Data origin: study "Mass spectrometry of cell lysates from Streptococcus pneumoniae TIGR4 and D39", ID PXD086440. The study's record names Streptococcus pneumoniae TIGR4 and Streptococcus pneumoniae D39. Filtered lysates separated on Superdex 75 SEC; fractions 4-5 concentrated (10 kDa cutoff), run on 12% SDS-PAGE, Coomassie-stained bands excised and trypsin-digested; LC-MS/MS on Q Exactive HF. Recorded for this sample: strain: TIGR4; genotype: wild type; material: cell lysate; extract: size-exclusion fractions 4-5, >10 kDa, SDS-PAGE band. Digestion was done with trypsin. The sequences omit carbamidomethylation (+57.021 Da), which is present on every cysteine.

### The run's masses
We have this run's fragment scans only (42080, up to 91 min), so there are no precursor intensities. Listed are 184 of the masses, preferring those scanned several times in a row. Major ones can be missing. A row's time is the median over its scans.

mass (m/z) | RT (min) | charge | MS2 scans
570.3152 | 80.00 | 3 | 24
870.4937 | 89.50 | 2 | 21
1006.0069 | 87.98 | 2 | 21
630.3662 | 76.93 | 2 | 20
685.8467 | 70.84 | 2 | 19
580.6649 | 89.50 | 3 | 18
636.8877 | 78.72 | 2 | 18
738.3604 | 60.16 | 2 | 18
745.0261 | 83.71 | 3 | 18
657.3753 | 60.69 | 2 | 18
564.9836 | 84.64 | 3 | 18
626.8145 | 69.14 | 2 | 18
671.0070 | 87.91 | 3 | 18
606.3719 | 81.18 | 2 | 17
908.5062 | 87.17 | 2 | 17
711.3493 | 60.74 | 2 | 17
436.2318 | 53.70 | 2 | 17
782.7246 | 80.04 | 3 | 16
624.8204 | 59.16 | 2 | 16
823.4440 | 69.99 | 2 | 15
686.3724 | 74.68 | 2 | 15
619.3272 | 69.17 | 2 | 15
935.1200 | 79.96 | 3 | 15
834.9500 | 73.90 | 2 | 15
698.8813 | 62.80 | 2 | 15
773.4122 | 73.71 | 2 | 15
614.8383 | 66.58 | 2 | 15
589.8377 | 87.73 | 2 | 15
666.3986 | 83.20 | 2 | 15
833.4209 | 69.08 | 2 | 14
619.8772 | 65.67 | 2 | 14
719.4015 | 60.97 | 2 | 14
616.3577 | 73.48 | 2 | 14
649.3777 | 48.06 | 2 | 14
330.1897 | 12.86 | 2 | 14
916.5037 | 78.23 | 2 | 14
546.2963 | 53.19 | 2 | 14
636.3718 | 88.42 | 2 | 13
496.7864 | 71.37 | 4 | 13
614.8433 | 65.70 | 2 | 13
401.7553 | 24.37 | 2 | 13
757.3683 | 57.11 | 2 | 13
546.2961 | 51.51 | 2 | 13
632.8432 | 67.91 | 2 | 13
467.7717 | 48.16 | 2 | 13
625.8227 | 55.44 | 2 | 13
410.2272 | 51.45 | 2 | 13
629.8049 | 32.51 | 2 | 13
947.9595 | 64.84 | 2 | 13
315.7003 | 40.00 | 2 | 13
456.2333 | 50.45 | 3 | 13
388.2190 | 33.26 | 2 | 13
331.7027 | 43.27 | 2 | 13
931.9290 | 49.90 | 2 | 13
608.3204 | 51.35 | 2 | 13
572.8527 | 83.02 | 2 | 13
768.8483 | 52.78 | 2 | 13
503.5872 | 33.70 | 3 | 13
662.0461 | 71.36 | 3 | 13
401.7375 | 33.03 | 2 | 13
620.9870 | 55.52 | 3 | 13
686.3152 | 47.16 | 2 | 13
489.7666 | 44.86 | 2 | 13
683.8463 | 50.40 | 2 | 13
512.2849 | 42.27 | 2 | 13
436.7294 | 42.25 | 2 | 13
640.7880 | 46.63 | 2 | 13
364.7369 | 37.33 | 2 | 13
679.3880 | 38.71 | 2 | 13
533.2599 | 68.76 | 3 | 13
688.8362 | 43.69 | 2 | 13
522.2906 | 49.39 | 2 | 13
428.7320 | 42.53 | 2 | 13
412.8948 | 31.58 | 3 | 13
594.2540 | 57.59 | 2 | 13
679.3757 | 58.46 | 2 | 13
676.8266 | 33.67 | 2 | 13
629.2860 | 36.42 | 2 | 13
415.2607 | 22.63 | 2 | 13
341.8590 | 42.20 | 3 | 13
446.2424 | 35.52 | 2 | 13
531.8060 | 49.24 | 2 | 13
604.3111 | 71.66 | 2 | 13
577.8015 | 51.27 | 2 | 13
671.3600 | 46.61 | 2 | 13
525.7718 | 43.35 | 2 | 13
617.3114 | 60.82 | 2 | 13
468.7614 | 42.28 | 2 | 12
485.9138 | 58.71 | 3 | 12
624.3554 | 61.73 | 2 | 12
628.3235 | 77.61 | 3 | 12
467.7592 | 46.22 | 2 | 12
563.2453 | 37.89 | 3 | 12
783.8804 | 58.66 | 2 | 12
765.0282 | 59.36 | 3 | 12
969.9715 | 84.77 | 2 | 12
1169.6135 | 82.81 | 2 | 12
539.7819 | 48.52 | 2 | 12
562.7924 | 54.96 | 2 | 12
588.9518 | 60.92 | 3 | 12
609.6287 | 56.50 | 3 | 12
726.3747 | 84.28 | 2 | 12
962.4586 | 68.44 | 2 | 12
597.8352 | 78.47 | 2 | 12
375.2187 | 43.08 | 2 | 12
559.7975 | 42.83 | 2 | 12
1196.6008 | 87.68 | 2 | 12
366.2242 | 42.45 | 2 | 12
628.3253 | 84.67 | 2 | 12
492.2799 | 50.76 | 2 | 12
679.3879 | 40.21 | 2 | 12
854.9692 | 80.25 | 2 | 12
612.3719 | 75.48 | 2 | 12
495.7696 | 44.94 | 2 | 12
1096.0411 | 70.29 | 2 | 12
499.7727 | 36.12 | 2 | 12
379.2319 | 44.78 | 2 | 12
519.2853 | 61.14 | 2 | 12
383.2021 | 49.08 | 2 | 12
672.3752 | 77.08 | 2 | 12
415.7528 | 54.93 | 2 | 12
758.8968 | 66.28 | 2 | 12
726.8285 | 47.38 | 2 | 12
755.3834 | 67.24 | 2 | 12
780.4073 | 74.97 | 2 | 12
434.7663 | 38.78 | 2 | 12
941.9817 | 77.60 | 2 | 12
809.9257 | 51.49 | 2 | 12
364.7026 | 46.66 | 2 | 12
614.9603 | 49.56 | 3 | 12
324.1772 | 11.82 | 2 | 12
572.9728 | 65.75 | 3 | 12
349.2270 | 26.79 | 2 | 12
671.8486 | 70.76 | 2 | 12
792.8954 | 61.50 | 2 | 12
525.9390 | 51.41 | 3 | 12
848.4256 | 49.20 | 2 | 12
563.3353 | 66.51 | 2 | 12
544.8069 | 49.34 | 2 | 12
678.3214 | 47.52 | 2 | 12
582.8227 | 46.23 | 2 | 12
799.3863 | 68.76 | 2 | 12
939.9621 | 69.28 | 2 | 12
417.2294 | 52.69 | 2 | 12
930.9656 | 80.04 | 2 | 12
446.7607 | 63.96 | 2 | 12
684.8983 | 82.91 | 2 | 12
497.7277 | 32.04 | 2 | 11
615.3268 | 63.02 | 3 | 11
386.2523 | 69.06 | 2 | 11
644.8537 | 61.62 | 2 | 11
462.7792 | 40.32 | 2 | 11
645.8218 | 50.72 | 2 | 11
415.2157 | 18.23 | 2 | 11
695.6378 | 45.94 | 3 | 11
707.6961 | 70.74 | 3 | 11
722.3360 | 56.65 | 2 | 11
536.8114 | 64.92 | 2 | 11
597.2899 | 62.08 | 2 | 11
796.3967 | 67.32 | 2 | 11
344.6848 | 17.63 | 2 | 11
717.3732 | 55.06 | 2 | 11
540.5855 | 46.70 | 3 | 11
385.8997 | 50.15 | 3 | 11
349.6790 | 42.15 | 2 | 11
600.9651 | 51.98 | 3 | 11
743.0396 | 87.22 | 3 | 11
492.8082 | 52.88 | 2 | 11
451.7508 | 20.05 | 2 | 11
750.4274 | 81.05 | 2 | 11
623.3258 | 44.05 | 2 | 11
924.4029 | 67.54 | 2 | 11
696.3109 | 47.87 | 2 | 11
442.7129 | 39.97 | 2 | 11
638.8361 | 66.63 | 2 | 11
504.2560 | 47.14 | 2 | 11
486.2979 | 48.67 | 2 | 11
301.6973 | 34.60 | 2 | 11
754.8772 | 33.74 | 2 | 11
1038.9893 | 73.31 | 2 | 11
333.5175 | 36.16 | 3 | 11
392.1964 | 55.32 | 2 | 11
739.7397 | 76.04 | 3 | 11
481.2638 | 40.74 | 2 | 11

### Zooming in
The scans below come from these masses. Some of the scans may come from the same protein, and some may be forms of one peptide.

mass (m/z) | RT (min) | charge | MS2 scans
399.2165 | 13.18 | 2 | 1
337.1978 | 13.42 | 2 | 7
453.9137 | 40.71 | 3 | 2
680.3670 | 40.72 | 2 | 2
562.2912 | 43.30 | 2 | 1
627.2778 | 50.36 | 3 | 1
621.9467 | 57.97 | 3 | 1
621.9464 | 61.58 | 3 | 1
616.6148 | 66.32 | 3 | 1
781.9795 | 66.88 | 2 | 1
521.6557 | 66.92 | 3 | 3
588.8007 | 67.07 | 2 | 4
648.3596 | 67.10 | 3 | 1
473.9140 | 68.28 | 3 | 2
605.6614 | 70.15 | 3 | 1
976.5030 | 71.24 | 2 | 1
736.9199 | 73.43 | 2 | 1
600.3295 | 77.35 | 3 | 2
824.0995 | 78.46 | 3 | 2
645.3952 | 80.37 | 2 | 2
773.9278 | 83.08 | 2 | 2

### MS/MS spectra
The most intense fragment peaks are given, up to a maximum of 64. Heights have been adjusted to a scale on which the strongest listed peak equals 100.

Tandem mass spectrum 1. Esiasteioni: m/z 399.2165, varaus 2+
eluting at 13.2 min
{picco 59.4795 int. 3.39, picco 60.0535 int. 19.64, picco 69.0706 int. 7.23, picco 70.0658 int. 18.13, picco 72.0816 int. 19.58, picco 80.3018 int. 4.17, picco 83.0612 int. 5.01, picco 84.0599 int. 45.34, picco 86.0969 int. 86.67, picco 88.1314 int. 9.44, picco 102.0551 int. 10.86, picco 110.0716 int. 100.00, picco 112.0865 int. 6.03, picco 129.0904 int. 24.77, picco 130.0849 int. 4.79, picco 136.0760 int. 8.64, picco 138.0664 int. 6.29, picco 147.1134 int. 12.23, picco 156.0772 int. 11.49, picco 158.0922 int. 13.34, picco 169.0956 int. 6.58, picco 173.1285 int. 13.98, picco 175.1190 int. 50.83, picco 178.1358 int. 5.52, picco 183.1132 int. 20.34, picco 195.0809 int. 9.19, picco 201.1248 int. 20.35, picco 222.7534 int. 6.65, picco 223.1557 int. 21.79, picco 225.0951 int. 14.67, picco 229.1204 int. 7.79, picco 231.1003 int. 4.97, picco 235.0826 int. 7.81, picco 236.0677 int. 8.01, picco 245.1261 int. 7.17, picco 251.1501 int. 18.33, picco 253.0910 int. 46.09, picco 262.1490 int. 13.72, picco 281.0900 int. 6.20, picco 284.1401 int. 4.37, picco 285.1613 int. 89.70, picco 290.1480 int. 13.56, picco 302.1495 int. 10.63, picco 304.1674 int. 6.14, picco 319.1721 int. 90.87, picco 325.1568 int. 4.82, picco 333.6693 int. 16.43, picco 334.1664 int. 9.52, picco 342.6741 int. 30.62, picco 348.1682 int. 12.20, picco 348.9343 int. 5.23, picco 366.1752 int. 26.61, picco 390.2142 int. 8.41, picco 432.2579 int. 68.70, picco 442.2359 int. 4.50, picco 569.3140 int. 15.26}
Best match: IDHLGSR (0.99)
From: UPF0371 protein SPD_0310 (SPD_0310, Q04MC1) (or a close relative)
Explained peaks: 175.1190 -> y1 +R; 262.1490 -> y2 +S; 319.1721 -> y3 +G; 432.2579 -> y4 +L; 569.3140 -> y5 +H; 285.1613 -> y5^2; 342.6741 -> y6^2 +D; 229.1204 -> b2 +ID; 366.1752 -> b3 +H; 158.0922 -> y1-NH3; 245.1261 -> y2-NH3; 302.1495 -> y3-NH3; 333.6693 -> y6-H2O^2; 348.1682 -> b3-H2O; 201.1248 -> a2; 390.2142 -> precursor-H2O^2; 223.1557 -> HL-CO internal; 251.1501 -> HL internal; 253.0910 -> DH internal; 86.0969 -> L/I immonium; 110.0716 -> H immonium; 112.0865 -> R-NH3 immonium

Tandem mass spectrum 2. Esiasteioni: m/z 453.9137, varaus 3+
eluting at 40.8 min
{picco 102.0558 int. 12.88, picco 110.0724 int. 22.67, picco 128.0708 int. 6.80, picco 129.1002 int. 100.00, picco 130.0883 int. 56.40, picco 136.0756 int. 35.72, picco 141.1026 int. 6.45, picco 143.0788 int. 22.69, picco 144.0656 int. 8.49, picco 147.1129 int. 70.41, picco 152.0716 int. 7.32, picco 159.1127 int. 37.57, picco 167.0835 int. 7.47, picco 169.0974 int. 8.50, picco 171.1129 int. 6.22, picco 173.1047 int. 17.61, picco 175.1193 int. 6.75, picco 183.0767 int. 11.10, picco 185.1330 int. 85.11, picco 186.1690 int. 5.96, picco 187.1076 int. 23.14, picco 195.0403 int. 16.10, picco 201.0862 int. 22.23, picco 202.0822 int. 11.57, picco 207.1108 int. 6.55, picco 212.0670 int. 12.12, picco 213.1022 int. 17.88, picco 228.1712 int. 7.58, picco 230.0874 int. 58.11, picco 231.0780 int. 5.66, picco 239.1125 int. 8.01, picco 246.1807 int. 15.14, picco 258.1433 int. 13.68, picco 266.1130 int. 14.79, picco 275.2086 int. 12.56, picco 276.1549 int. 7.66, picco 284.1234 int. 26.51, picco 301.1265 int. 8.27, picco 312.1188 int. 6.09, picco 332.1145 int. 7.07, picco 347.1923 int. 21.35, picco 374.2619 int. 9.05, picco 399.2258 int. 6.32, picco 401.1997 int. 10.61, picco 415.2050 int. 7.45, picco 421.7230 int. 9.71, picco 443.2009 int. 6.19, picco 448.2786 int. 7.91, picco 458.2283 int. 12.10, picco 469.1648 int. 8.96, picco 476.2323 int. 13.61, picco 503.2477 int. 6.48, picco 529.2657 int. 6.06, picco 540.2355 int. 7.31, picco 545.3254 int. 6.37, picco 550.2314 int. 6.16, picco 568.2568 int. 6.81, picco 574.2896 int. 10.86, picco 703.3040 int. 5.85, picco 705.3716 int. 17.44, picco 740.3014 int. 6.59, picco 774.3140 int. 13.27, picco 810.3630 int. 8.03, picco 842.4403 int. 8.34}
Best match: VIAAYHTDDVKK (0.98)
From: Lipoprotein (SP_0149, A0A0H2UN92)
Explained peaks: 147.1129 -> y1 +K; 275.2086 -> y2 +K; 705.3716 -> y6; 842.4403 -> y7 +H; 421.7230 -> y7^2; 503.2477 -> y8^2 +Y; 574.2896 -> y10^2 +AA; 130.0883 -> y1-NH3; 443.2009 -> AAYH internal; 458.2283 -> DDVK internal; 469.1648 -> HTDD internal; 110.0724 -> H immonium; 136.0756 -> Y immonium

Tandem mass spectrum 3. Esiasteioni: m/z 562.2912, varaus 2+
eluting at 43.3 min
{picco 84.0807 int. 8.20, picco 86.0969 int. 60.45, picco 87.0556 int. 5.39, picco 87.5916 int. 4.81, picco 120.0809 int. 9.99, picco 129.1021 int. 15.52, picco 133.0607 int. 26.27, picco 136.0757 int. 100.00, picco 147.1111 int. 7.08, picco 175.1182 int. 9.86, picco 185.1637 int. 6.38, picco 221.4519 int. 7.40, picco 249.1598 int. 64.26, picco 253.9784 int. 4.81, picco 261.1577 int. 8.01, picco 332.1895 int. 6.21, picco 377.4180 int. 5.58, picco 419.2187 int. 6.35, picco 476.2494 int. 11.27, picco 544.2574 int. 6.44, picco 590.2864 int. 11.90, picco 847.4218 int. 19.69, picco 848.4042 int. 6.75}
Best match: LYSGLNGSANK (0.99)
From: Lipoprotein (SP_0149, A0A0H2UN92)
Explained peaks: 147.1111 -> y1 +K; 261.1577 -> y2 +N; 332.1895 -> y3 +A; 419.2187 -> y4 +S; 476.2494 -> y5 +G; 590.2864 -> y6 +N; 847.4218 -> y9 +SGL; 129.1021 -> y1-H2O; 249.1598 -> a2; 84.0807 -> K-NH3 immonium; 86.0969 -> L/I immonium; 87.0556 -> N immonium; 136.0757 -> Y immonium

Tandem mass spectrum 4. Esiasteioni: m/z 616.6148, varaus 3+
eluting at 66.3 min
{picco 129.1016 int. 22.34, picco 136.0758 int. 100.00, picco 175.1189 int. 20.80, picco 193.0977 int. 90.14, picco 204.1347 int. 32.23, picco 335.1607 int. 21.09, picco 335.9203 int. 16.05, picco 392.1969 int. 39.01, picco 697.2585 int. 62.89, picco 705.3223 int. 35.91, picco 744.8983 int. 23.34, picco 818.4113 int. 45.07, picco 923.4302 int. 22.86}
Best match: GYPTDMDHIISPEGMGK (0.90)
From: UPF0371 protein SPD_0310 (SPD_0310, Q04MC1) (or a close relative)
Explained peaks: 204.1347 -> y2 +GK; 392.1969 -> y4 +GM; 705.3223 -> y7 +SPE; 818.4113 -> y8 +I; 129.1016 -> y1-H2O; 193.0977 -> a2; 697.2585 -> PTDMDH internal; 136.0758 -> Y immonium

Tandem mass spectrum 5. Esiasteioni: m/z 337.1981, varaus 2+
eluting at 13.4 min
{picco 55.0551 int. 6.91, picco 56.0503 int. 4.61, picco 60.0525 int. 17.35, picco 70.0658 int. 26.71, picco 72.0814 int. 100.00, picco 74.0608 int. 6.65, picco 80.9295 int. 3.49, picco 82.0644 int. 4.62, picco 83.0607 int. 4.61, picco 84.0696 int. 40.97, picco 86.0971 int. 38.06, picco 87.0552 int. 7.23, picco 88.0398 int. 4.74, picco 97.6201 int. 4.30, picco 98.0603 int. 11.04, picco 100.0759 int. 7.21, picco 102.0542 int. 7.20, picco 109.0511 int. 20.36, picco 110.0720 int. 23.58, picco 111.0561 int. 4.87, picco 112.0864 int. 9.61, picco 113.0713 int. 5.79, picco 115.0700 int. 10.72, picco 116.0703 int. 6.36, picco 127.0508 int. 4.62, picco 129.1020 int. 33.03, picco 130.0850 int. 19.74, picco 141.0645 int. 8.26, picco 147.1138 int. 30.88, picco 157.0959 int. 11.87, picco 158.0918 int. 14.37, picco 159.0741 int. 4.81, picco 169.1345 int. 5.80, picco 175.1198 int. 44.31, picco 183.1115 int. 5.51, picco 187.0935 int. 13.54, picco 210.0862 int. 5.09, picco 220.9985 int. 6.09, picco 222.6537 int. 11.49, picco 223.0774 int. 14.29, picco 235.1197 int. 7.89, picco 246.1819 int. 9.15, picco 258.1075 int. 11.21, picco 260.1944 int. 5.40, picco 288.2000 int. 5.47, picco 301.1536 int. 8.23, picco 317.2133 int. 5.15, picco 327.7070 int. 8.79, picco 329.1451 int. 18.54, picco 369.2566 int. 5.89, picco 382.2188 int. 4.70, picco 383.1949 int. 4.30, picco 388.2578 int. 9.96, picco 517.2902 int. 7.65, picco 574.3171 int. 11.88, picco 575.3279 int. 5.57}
Best match: VGEAAVK (0.99)
From: UPF0371 protein SPD_0310 (SPD_0310, Q04MC1) (or a close relative)
Explained peaks: 147.1138 -> y1 +K; 246.1819 -> y2 +V; 317.2133 -> y3 +A; 388.2578 -> y4 +A; 517.2902 -> y5 +E; 574.3171 -> y6 +G; 157.0959 -> b2 +VG; 130.0850 -> y1-NH3; 129.1020 -> a2; 258.1075 -> GEA internal; 329.1451 -> GEAA internal; 72.0814 -> V immonium; 102.0542 -> E immonium

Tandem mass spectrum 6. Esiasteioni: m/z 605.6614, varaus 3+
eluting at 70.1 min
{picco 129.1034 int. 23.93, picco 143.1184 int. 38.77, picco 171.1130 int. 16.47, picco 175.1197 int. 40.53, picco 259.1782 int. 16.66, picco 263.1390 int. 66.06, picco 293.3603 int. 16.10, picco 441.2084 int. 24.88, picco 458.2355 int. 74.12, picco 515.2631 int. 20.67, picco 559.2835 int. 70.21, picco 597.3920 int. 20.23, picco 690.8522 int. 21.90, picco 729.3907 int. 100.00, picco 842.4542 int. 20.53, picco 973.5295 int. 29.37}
Best match: KIELLM(ox)NDLGITPADR (0.90)
From: UPF0371 protein SPD_0310 (SPD_0310, Q04MC1) (or a close relative)
Explained peaks: 175.1197 -> y1 +R; 458.2355 -> y4 +PAD; 559.2835 -> y5 +T; 729.3907 -> y7 +GI; 597.3920 -> b5; 441.2084 -> y4-NH3; 143.1184 -> LG-CO internal; 171.1130 -> LG internal

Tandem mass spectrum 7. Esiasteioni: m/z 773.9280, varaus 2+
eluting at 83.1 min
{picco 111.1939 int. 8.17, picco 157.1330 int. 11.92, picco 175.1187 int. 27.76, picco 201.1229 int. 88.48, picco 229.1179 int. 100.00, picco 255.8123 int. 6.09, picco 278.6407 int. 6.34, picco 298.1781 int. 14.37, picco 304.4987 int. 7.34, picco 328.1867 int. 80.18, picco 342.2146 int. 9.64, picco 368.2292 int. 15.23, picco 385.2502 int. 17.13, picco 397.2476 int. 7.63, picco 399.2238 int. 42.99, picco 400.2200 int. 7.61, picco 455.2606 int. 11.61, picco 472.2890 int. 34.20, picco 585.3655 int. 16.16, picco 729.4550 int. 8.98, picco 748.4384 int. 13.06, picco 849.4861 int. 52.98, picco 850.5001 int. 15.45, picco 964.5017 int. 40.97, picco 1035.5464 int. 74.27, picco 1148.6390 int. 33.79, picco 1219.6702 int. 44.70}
Best match: DLVAIADTYISPIR (0.99)
From: Lipoprotein (SP_0149, A0A0H2UN92)
Explained peaks: 175.1187 -> y1 +R; 385.2502 -> y3 +PI; 472.2890 -> y4 +S; 585.3655 -> y5 +I; 748.4384 -> y6 +Y; 849.4861 -> y7 +T; 964.5017 -> y8 +D; 1035.5464 -> y9 +A; 1148.6390 -> y10 +I; 1219.6702 -> y11 +A; 229.1179 -> b2 +DL; 328.1867 -> b3 +V; 399.2238 -> b4 +A; 368.2292 -> y3-NH3; 455.2606 -> y4-NH3; 201.1229 -> a2; 298.1781 -> ISP internal

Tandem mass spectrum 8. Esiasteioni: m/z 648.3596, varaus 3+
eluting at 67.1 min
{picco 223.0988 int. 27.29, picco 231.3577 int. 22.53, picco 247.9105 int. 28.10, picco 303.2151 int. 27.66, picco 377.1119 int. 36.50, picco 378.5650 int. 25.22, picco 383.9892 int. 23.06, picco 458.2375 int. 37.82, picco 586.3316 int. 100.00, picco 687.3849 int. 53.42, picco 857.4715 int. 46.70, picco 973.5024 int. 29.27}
Relative to scan 6, this peptide measures about 128.09 Da heavier. Shifted by that mass: scan 6's y1 to 303.2151 (y2 here), y4 to 586.3316 (y5 here), y5 to 687.3849 (y6 here), y7 to 857.4715 (y8 here).
Best match: KIELLM(ox)NDLGITPADRK (0.90)
From: UPF0371 protein SPD_0310 (SPD_0310, Q04MC1) (or a close relative)
Explained peaks: 303.2151 -> y2 +RK; 586.3316 -> y5 +PAD; 687.3849 -> y6 +T; 857.4715 -> y8 +GI; 973.5024 -> b8; 377.1119 -> M(ox)ND internal

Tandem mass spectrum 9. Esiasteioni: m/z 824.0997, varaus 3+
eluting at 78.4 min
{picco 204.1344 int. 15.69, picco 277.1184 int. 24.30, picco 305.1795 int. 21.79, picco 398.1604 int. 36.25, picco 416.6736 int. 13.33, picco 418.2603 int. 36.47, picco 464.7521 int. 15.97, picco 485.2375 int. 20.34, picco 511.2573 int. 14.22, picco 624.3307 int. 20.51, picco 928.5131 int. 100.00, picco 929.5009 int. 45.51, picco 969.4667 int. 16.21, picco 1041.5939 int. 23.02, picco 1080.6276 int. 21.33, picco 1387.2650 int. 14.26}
Best match: QKAEETGGPALAFELPNGEIITGK (0.90)
From: a variant or close relative of UPF0371 protein SPD_0310 (SPD_0310, Q04MC1)
Explained peaks: 204.1344 -> y2 +GK; 305.1795 -> y3 +T; 418.2603 -> y4 +I; 928.5131 -> y9; 464.7521 -> y9^2; 1041.5939 -> y10 +L; 969.4667 -> b10; 485.2375 -> b10^2; 277.1184 -> FE internal; 624.3307 -> PNGEII internal

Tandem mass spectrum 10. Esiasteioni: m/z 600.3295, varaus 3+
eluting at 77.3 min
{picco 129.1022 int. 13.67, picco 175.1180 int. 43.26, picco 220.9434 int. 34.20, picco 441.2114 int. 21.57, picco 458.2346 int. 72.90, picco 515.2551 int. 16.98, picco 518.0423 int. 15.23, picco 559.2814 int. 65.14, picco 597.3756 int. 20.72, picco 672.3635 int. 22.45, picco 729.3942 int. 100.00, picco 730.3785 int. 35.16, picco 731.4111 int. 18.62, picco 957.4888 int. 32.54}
Relative to scan 6, this peptide measures about 16.00 Da lighter. Shared peaks include scan 6's y1, y4, y5 and y7.
Best match: KIELLMNDLGITPADR (0.90)
From: UPF0371 protein SPD_0310 (SPD_0310, Q04MC1) (or a close relative)
Explained peaks: 175.1180 -> y1 +R; 458.2346 -> y4 +PAD; 559.2814 -> y5 +T; 672.3635 -> y6 +I; 729.3942 -> y7 +G; 441.2114 -> y4-NH3

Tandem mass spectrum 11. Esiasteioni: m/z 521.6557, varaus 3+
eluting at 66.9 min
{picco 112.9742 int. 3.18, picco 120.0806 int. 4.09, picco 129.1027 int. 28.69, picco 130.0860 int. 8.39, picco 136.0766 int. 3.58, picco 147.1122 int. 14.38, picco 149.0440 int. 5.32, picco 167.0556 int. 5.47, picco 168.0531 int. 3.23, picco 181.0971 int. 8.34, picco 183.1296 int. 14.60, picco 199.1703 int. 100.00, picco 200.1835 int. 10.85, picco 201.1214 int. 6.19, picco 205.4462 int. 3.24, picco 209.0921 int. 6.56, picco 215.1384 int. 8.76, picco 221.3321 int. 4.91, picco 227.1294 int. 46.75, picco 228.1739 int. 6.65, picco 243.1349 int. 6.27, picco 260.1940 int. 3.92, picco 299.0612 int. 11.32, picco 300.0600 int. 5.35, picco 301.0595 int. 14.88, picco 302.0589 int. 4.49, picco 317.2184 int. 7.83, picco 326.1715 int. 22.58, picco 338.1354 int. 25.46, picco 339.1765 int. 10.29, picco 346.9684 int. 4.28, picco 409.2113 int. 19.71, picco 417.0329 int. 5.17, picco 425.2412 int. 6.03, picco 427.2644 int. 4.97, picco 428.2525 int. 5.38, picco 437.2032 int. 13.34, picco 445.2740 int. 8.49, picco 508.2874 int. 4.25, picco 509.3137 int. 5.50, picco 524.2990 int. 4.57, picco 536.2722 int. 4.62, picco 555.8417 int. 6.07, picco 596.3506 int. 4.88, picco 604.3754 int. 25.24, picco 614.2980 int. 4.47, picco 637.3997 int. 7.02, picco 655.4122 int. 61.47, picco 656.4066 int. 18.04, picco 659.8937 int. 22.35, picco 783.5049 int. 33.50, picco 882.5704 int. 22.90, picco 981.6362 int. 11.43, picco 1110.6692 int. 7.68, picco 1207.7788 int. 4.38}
Best match: LIEPEVVKPIQGLK (0.99)
From: UPF0371 protein SPD_0310 (SPD_0310, Q04MC1) (or a close relative)
Explained peaks: 147.1122 -> y1 +K; 260.1940 -> y2 +L; 317.2184 -> y3 +G; 445.2740 -> y4 +Q; 655.4122 -> y6 +PI; 783.5049 -> y7 +K; 882.5704 -> y8 +V; 981.6362 -> y9 +V; 1110.6692 -> y10 +E; 555.8417 -> y10^2; 604.3754 -> y11^2 +P; 129.1027 -> y1-H2O; 130.0860 -> y1-NH3; 427.2644 -> y4-H2O; 428.2525 -> y4-NH3; 659.8937 -> y12-H2O^2; 326.1715 -> PEV internal

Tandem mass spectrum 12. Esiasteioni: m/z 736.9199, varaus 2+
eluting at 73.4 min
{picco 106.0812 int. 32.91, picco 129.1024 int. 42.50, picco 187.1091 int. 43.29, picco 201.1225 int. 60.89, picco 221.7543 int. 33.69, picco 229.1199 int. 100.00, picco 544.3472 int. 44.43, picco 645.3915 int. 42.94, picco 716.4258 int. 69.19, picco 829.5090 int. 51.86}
Best match: LDVSGTALATVANIK (0.90)
From: Lipoprotein (SP_0149, A0A0H2UN92)
Explained peaks: 544.3472 -> y5; 645.3915 -> y6 +T; 716.4258 -> y7 +A; 829.5090 -> y8 +L; 229.1199 -> b2 +LD; 129.1024 -> y1-H2O; 201.1225 -> a2; 187.1091 -> VS internal

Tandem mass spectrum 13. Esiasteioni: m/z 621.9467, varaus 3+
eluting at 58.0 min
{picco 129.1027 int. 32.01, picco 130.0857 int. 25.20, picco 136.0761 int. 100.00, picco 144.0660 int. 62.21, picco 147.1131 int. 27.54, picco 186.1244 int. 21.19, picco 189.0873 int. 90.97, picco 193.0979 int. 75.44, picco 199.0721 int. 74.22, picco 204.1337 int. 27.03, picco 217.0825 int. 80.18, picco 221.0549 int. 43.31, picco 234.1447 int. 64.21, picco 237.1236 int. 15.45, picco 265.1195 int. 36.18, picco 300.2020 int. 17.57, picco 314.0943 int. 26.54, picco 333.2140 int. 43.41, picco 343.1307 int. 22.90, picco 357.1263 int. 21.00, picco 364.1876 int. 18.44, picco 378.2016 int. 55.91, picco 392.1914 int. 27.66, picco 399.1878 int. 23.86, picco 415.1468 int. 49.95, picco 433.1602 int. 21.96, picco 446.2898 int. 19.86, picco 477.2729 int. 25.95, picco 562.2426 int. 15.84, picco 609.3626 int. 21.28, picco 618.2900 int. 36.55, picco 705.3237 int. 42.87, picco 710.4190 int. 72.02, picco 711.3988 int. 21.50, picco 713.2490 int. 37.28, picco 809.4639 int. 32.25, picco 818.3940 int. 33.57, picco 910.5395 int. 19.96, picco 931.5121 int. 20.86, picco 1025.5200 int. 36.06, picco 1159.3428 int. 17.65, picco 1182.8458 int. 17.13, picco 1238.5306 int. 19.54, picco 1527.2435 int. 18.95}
Relative to scan 4, the neutral mass is about 16.00 Da heavier. The peaks in common include that scan's y2, y4, y7 and y8.
Best match: GYPTDM(ox)DHIISPEGMGK (0.90)
From: UPF0371 protein SPD_0310 (SPD_0310, Q04MC1) (or a close relative)
Explained peaks: 147.1131 -> y1 +K; 204.1337 -> y2 +G; 392.1914 -> y4 +GM; 618.2900 -> y6 +PE; 705.3237 -> y7 +S; 818.3940 -> y8 +I; 129.1027 -> y1-H2O; 130.0857 -> y1-NH3; 186.1244 -> y2-H2O; 193.0979 -> a2; 713.2490 -> PTDM(ox)DH internal; 136.0761 -> Y immonium

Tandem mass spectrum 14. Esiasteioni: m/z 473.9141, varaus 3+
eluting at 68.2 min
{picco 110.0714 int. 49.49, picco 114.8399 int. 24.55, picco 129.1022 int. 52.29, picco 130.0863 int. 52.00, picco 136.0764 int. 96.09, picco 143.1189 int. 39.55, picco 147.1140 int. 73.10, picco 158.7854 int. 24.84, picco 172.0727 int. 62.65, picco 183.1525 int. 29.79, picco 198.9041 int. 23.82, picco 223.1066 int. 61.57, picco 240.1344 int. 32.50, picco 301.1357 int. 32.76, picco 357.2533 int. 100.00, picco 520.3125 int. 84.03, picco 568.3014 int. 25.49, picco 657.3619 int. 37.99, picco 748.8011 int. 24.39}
Best match: NGIDSYLHYPIK (0.99)
From: UPF0371 protein SPD_0310 (SPD_0310, Q04MC1) (or a close relative)
Explained peaks: 147.1140 -> y1 +K; 357.2533 -> y3 +PI; 520.3125 -> y4 +Y; 657.3619 -> y5 +H; 568.3014 -> y9^2; 172.0727 -> b2 +NG; 129.1022 -> y1-H2O; 130.0863 -> y1-NH3; 110.0714 -> H immonium; 136.0764 -> Y immonium

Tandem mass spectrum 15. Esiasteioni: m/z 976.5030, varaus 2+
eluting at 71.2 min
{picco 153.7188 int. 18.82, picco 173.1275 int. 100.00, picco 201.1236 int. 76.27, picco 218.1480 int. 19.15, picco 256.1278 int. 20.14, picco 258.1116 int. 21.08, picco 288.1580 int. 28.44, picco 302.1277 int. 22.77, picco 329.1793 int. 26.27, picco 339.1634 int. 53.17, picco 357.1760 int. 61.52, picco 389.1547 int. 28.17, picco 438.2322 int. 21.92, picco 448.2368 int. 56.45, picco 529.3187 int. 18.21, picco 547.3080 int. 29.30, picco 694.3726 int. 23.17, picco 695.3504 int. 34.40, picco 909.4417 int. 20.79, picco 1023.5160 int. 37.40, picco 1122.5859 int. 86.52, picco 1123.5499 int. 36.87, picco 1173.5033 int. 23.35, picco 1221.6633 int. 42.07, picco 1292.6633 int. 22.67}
Best match: SLSSVDAAVVNNTFVTEAK (0.99)
From: Lipoprotein (SP_0149, A0A0H2UN92)
Explained peaks: 218.1480 -> y2 +AK; 448.2368 -> y4 +TE; 547.3080 -> y5 +V; 694.3726 -> y6 +F; 1023.5160 -> y9 +NNT; 1122.5859 -> y10 +V; 1221.6633 -> y11 +V; 1292.6633 -> y12 +A; 201.1236 -> b2 +SL; 288.1580 -> b3 +S; 329.1793 -> y3-H2O; 357.1760 -> b4-H2O; 173.1275 -> a2

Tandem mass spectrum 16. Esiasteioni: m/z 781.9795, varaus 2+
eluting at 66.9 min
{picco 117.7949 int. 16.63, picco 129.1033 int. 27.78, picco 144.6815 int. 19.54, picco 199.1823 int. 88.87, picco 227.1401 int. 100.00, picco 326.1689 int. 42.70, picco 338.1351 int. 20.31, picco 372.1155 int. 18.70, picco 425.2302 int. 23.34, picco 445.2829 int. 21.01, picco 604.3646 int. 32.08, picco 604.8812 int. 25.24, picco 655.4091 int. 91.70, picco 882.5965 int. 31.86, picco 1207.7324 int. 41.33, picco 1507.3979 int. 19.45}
The same neutral mass as scan 11, at another charge and at about the same time. Recurring here: that scan's y4, y6 and y11^2.
Best match: LIEPEVVKPIQGLK (0.60)
From: UPF0371 protein SPD_0310 (SPD_0310, Q04MC1) (or a close relative), if the peptide is right
Explained peaks: 445.2829 -> y4; 655.4091 -> y6 +PI; 1207.7324 -> y11; 604.3646 -> y11^2; 129.1033 -> y1-H2O; 199.1823 -> a2; 326.1689 -> PEV internal

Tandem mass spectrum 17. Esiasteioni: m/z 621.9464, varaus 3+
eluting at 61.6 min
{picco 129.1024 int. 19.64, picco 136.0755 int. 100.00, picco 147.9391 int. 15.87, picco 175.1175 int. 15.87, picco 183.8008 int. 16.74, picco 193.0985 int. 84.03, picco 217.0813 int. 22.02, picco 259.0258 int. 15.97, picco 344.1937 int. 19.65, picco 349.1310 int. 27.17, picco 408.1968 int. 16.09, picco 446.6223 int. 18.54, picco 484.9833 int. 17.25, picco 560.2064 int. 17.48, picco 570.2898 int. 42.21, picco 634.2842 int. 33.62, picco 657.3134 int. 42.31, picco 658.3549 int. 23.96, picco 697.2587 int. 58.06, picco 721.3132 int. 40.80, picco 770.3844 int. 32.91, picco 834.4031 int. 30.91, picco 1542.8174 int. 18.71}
Relative to scan 4, this peptide measures about 15.99 Da heavier. Moved by the same mass: that scan's y4 to 408.1968, y7 to 721.3132, y8 to 834.4031.
Best match: GYPTDMDHIISPEGM(ox)GK (0.90)
From: UPF0371 protein SPD_0310 (SPD_0310, Q04MC1) (or a close relative)
Explained peaks: 408.1968 -> y4; 634.2842 -> y6 +PE; 721.3132 -> y7 +S; 834.4031 -> y8 +I; 129.1024 -> y1-H2O; 344.1937 -> y4-CH4SO; 570.2898 -> y6-CH4SO; 193.0985 -> a2; 217.0813 -> TD internal; 560.2064 -> PTDMD internal; 697.2587 -> PTDMDH internal; 136.0755 -> Y immonium

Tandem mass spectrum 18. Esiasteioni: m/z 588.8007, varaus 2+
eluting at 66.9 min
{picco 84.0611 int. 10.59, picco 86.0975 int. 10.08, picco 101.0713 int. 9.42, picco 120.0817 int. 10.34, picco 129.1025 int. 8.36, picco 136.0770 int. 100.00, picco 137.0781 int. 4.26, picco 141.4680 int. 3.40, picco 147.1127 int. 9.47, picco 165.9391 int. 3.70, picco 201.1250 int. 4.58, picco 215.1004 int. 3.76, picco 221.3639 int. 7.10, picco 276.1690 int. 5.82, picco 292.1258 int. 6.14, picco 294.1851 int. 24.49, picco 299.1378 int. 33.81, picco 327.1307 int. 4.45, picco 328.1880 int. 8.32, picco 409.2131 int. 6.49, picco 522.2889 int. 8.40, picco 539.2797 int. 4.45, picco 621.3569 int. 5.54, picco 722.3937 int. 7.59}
Best match: YYQTVLDFK (0.99)
From: UPF0371 protein SPD_0310 (SPD_0310, Q04MC1) (or a close relative)
Explained peaks: 147.1127 -> y1 +K; 294.1851 -> y2 +F; 409.2131 -> y3 +D; 522.2889 -> y4 +L; 621.3569 -> y5 +V; 327.1307 -> b2 +YY; 129.1025 -> y1-H2O; 276.1690 -> y2-H2O; 299.1378 -> a2; 292.1258 -> YQ internal; 328.1880 -> VLD internal; 86.0975 -> L/I immonium; 101.0713 -> Q immonium; 120.0817 -> F immonium; 136.0770 -> Y immonium

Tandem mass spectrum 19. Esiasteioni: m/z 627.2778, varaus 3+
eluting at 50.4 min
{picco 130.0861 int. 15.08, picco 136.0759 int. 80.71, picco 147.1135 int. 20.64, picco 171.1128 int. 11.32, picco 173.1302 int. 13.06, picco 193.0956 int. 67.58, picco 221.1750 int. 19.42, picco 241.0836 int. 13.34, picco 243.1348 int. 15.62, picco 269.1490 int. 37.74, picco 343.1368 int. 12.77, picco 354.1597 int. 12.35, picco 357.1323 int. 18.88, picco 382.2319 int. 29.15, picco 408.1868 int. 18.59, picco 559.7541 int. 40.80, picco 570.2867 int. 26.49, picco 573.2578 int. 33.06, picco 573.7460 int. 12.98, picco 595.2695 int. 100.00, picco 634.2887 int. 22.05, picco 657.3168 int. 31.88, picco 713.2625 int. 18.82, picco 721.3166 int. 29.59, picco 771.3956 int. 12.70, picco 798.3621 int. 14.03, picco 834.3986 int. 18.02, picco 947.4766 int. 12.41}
Relative to scan 13, this peptide measures about 15.99 Da heavier. The peaks in common include that scan's y1. Moved by the same mass: scan 13's y4 to 408.1868, y6 to 634.2887, y7 to 721.3166, y8 to 834.3986.
Best match: GYPTDM(ox)DHIISPEGM(ox)GK (0.90)
From: UPF0371 protein SPD_0310 (SPD_0310, Q04MC1) (or a close relative)
Explained peaks: 147.1135 -> y1 +K; 408.1868 -> y4 +GM(ox)G; 634.2887 -> y6 +PE; 721.3166 -> y7 +S; 834.3986 -> y8 +I; 947.4766 -> y9 +I; 130.0861 -> y1-NH3; 570.2867 -> y6-CH4SO; 657.3168 -> y7-CH4SO; 193.0956 -> a2; 136.0759 -> Y immonium

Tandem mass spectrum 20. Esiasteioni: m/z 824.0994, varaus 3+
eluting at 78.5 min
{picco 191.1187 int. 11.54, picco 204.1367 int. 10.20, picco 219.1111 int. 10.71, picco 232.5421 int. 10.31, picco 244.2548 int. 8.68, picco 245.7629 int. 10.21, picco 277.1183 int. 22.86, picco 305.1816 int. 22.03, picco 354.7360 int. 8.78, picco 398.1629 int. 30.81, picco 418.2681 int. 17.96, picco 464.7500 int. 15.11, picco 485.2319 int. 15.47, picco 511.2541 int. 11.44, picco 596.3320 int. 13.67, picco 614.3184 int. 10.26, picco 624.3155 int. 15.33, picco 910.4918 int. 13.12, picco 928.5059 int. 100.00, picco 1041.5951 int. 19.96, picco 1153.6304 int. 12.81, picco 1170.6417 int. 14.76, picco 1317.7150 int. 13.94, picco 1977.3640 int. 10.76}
Same precursor as scan 9 and at about the same time. Recurring here: that scan's b10^2, y2, y3, y4, y9, y9^2 and y10.
Best match: QKAEETGGPALAFELPNGEIITGK (0.90)
From: a variant or close relative of UPF0371 protein SPD_0310 (SPD_0310, Q04MC1)
Explained peaks: 204.1367 -> y2 +GK; 305.1816 -> y3 +T; 418.2681 -> y4 +I; 928.5059 -> y9; 464.7500 -> y9^2; 1041.5951 -> y10 +L; 1170.6417 -> y11 +E; 1317.7150 -> y12 +F; 485.2319 -> b10^2; 910.4918 -> y9-H2O; 1153.6304 -> y11-NH3; 191.1187 -> AF-CO internal; 219.1111 -> AF internal; 277.1183 -> FE internal; 511.2541 -> PNGEI internal

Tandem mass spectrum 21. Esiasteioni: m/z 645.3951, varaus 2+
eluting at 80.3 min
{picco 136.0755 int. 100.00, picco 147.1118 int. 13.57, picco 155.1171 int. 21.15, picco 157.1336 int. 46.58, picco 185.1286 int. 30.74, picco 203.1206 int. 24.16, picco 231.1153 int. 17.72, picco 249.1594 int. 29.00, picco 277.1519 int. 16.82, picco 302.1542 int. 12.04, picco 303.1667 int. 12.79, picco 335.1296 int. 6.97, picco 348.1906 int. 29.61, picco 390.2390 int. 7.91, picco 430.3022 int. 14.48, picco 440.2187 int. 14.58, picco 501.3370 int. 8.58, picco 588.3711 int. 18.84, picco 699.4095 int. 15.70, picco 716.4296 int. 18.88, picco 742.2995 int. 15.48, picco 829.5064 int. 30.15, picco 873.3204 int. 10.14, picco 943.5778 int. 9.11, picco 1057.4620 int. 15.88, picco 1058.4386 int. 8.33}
Best match: ALYLLQSAGLIK (0.99)
From: Lipoprotein (SP_0149, A0A0H2UN92)
Explained peaks: 147.1118 -> y1 +K; 430.3022 -> y4 +GLI; 501.3370 -> y5 +A; 588.3711 -> y6 +S; 716.4296 -> y7 +Q; 829.5064 -> y8 +L; 185.1286 -> b2 +AL; 348.1906 -> b3 +Y; 699.4095 -> y7-NH3; 157.1336 -> a2; 249.1594 -> LY-CO internal; 277.1519 -> LY internal; 390.2390 -> LYL internal; 136.0755 -> Y immonium

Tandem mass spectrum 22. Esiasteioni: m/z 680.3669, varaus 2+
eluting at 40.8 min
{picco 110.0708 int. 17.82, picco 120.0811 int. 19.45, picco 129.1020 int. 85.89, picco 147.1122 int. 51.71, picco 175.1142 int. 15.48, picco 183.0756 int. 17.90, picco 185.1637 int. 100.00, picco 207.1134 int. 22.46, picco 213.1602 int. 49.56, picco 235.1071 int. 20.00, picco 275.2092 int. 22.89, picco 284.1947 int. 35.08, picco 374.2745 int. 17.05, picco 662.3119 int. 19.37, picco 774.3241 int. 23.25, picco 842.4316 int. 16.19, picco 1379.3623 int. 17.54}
Same neutral mass as scan 2, in a different charge state and at about the same time. The peaks in common include that scan's y1, y2 and y7.
Best match: VIAAYHTDDVKK (0.99)
From: Lipoprotein (SP_0149, A0A0H2UN92)
Explained peaks: 147.1122 -> y1 +K; 275.2092 -> y2 +K; 374.2745 -> y3 +V; 842.4316 -> y7; 213.1602 -> b2 +VI; 284.1947 -> b3 +A; 129.1020 -> y1-H2O; 185.1637 -> a2; 207.1134 -> AY-CO internal; 235.1071 -> AY internal; 110.0708 -> H immonium

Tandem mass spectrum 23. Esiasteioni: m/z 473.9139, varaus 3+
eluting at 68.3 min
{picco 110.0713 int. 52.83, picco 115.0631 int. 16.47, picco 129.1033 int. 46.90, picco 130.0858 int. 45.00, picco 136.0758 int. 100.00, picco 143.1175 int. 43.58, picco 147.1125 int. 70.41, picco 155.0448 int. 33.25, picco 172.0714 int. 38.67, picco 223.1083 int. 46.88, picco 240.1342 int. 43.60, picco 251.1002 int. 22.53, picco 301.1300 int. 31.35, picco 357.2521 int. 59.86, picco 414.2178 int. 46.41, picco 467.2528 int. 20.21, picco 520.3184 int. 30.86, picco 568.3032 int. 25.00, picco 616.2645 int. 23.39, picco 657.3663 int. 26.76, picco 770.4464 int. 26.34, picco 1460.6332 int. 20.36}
Same precursor as scan 14 and at about the same time. The peaks in common include that scan's b2, y1, y3, y4, y5 and y9^2.
Best match: NGIDSYLHYPIK (0.99)
From: UPF0371 protein SPD_0310 (SPD_0310, Q04MC1) (or a close relative)
Explained peaks: 147.1125 -> y1 +K; 357.2521 -> y3 +PI; 520.3184 -> y4 +Y; 657.3663 -> y5 +H; 770.4464 -> y6 +L; 568.3032 -> y9^2 +DSY; 172.0714 -> b2 +NG; 129.1033 -> y1-H2O; 130.0858 -> y1-NH3; 155.0448 -> b2-NH3; 223.1083 -> SY-CO internal; 251.1002 -> SY internal; 301.1300 -> HY internal; 110.0713 -> H immonium; 136.0758 -> Y immonium

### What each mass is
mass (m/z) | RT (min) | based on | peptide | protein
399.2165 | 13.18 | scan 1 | IDHLGSR | SPD_0310 (or a close relative)
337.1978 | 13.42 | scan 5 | VGEAAVK | SPD_0310 (or a close relative)
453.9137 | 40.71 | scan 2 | VIAAYHTDDVKK | Lipoprotein (A0A0H2UN92)
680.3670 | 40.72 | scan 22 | VIAAYHTDDVKK | Lipoprotein (A0A0H2UN92)
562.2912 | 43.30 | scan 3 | LYSGLNGSANK | Lipoprotein (A0A0H2UN92)
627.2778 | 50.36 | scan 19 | GYPTDM(ox)DHIISPEGM(ox)GK | SPD_0310 (or a close relative)
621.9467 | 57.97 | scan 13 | GYPTDM(ox)DHIISPEGMGK | SPD_0310 (or a close relative)
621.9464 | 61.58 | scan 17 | GYPTDMDHIISPEGM(ox)GK | SPD_0310 (or a close relative)
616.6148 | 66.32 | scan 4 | GYPTDMDHIISPEGMGK | SPD_0310 (or a close relative)
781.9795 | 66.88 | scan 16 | LIEPEVVKPIQGLK (uncertain) | SPD_0310 (or a close relative), if the peptide is right
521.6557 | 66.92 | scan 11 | LIEPEVVKPIQGLK | SPD_0310 (or a close relative)
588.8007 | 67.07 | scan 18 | YYQTVLDFK | SPD_0310 (or a close relative)
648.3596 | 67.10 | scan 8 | KIELLM(ox)NDLGITPADRK | SPD_0310 (or a close relative)
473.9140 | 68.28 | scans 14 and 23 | NGIDSYLHYPIK | SPD_0310 (or a close relative)
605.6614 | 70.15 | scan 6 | KIELLM(ox)NDLGITPADR | SPD_0310 (or a close relative)
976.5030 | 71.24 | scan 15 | SLSSVDAAVVNNTFVTEAK | Lipoprotein (A0A0H2UN92)
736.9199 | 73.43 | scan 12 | LDVSGTALATVANIK | Lipoprotein (A0A0H2UN92)
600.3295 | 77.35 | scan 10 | KIELLMNDLGITPADR | SPD_0310 (or a close relative)
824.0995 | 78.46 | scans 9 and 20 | QKAEETGGPALAFELPNGEIITGK | a variant or close relative of SPD_0310
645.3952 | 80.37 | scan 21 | ALYLLQSAGLIK | Lipoprotein (A0A0H2UN92)
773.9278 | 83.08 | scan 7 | DLVAIADTYISPIR | Lipoprotein (A0A0H2UN92)

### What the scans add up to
- Scans 1, 4, 5, 6, 8, 9, 10, 11, 13, 14, 17, 18, 19, 20 and 23: 9 peptides of UPF0371 protein SPD_0310 (SPD_0310, Q04MC1) or of its close relatives. Scan 16 may belong here too.
- Scans 2, 3, 7, 12, 15, 21 and 22: 6 peptides of Lipoprotein (SP_0149, A0A0H2UN92). These scans cover residues 106-130, 155-181, 200-218 and 259-270 of its 284 residues.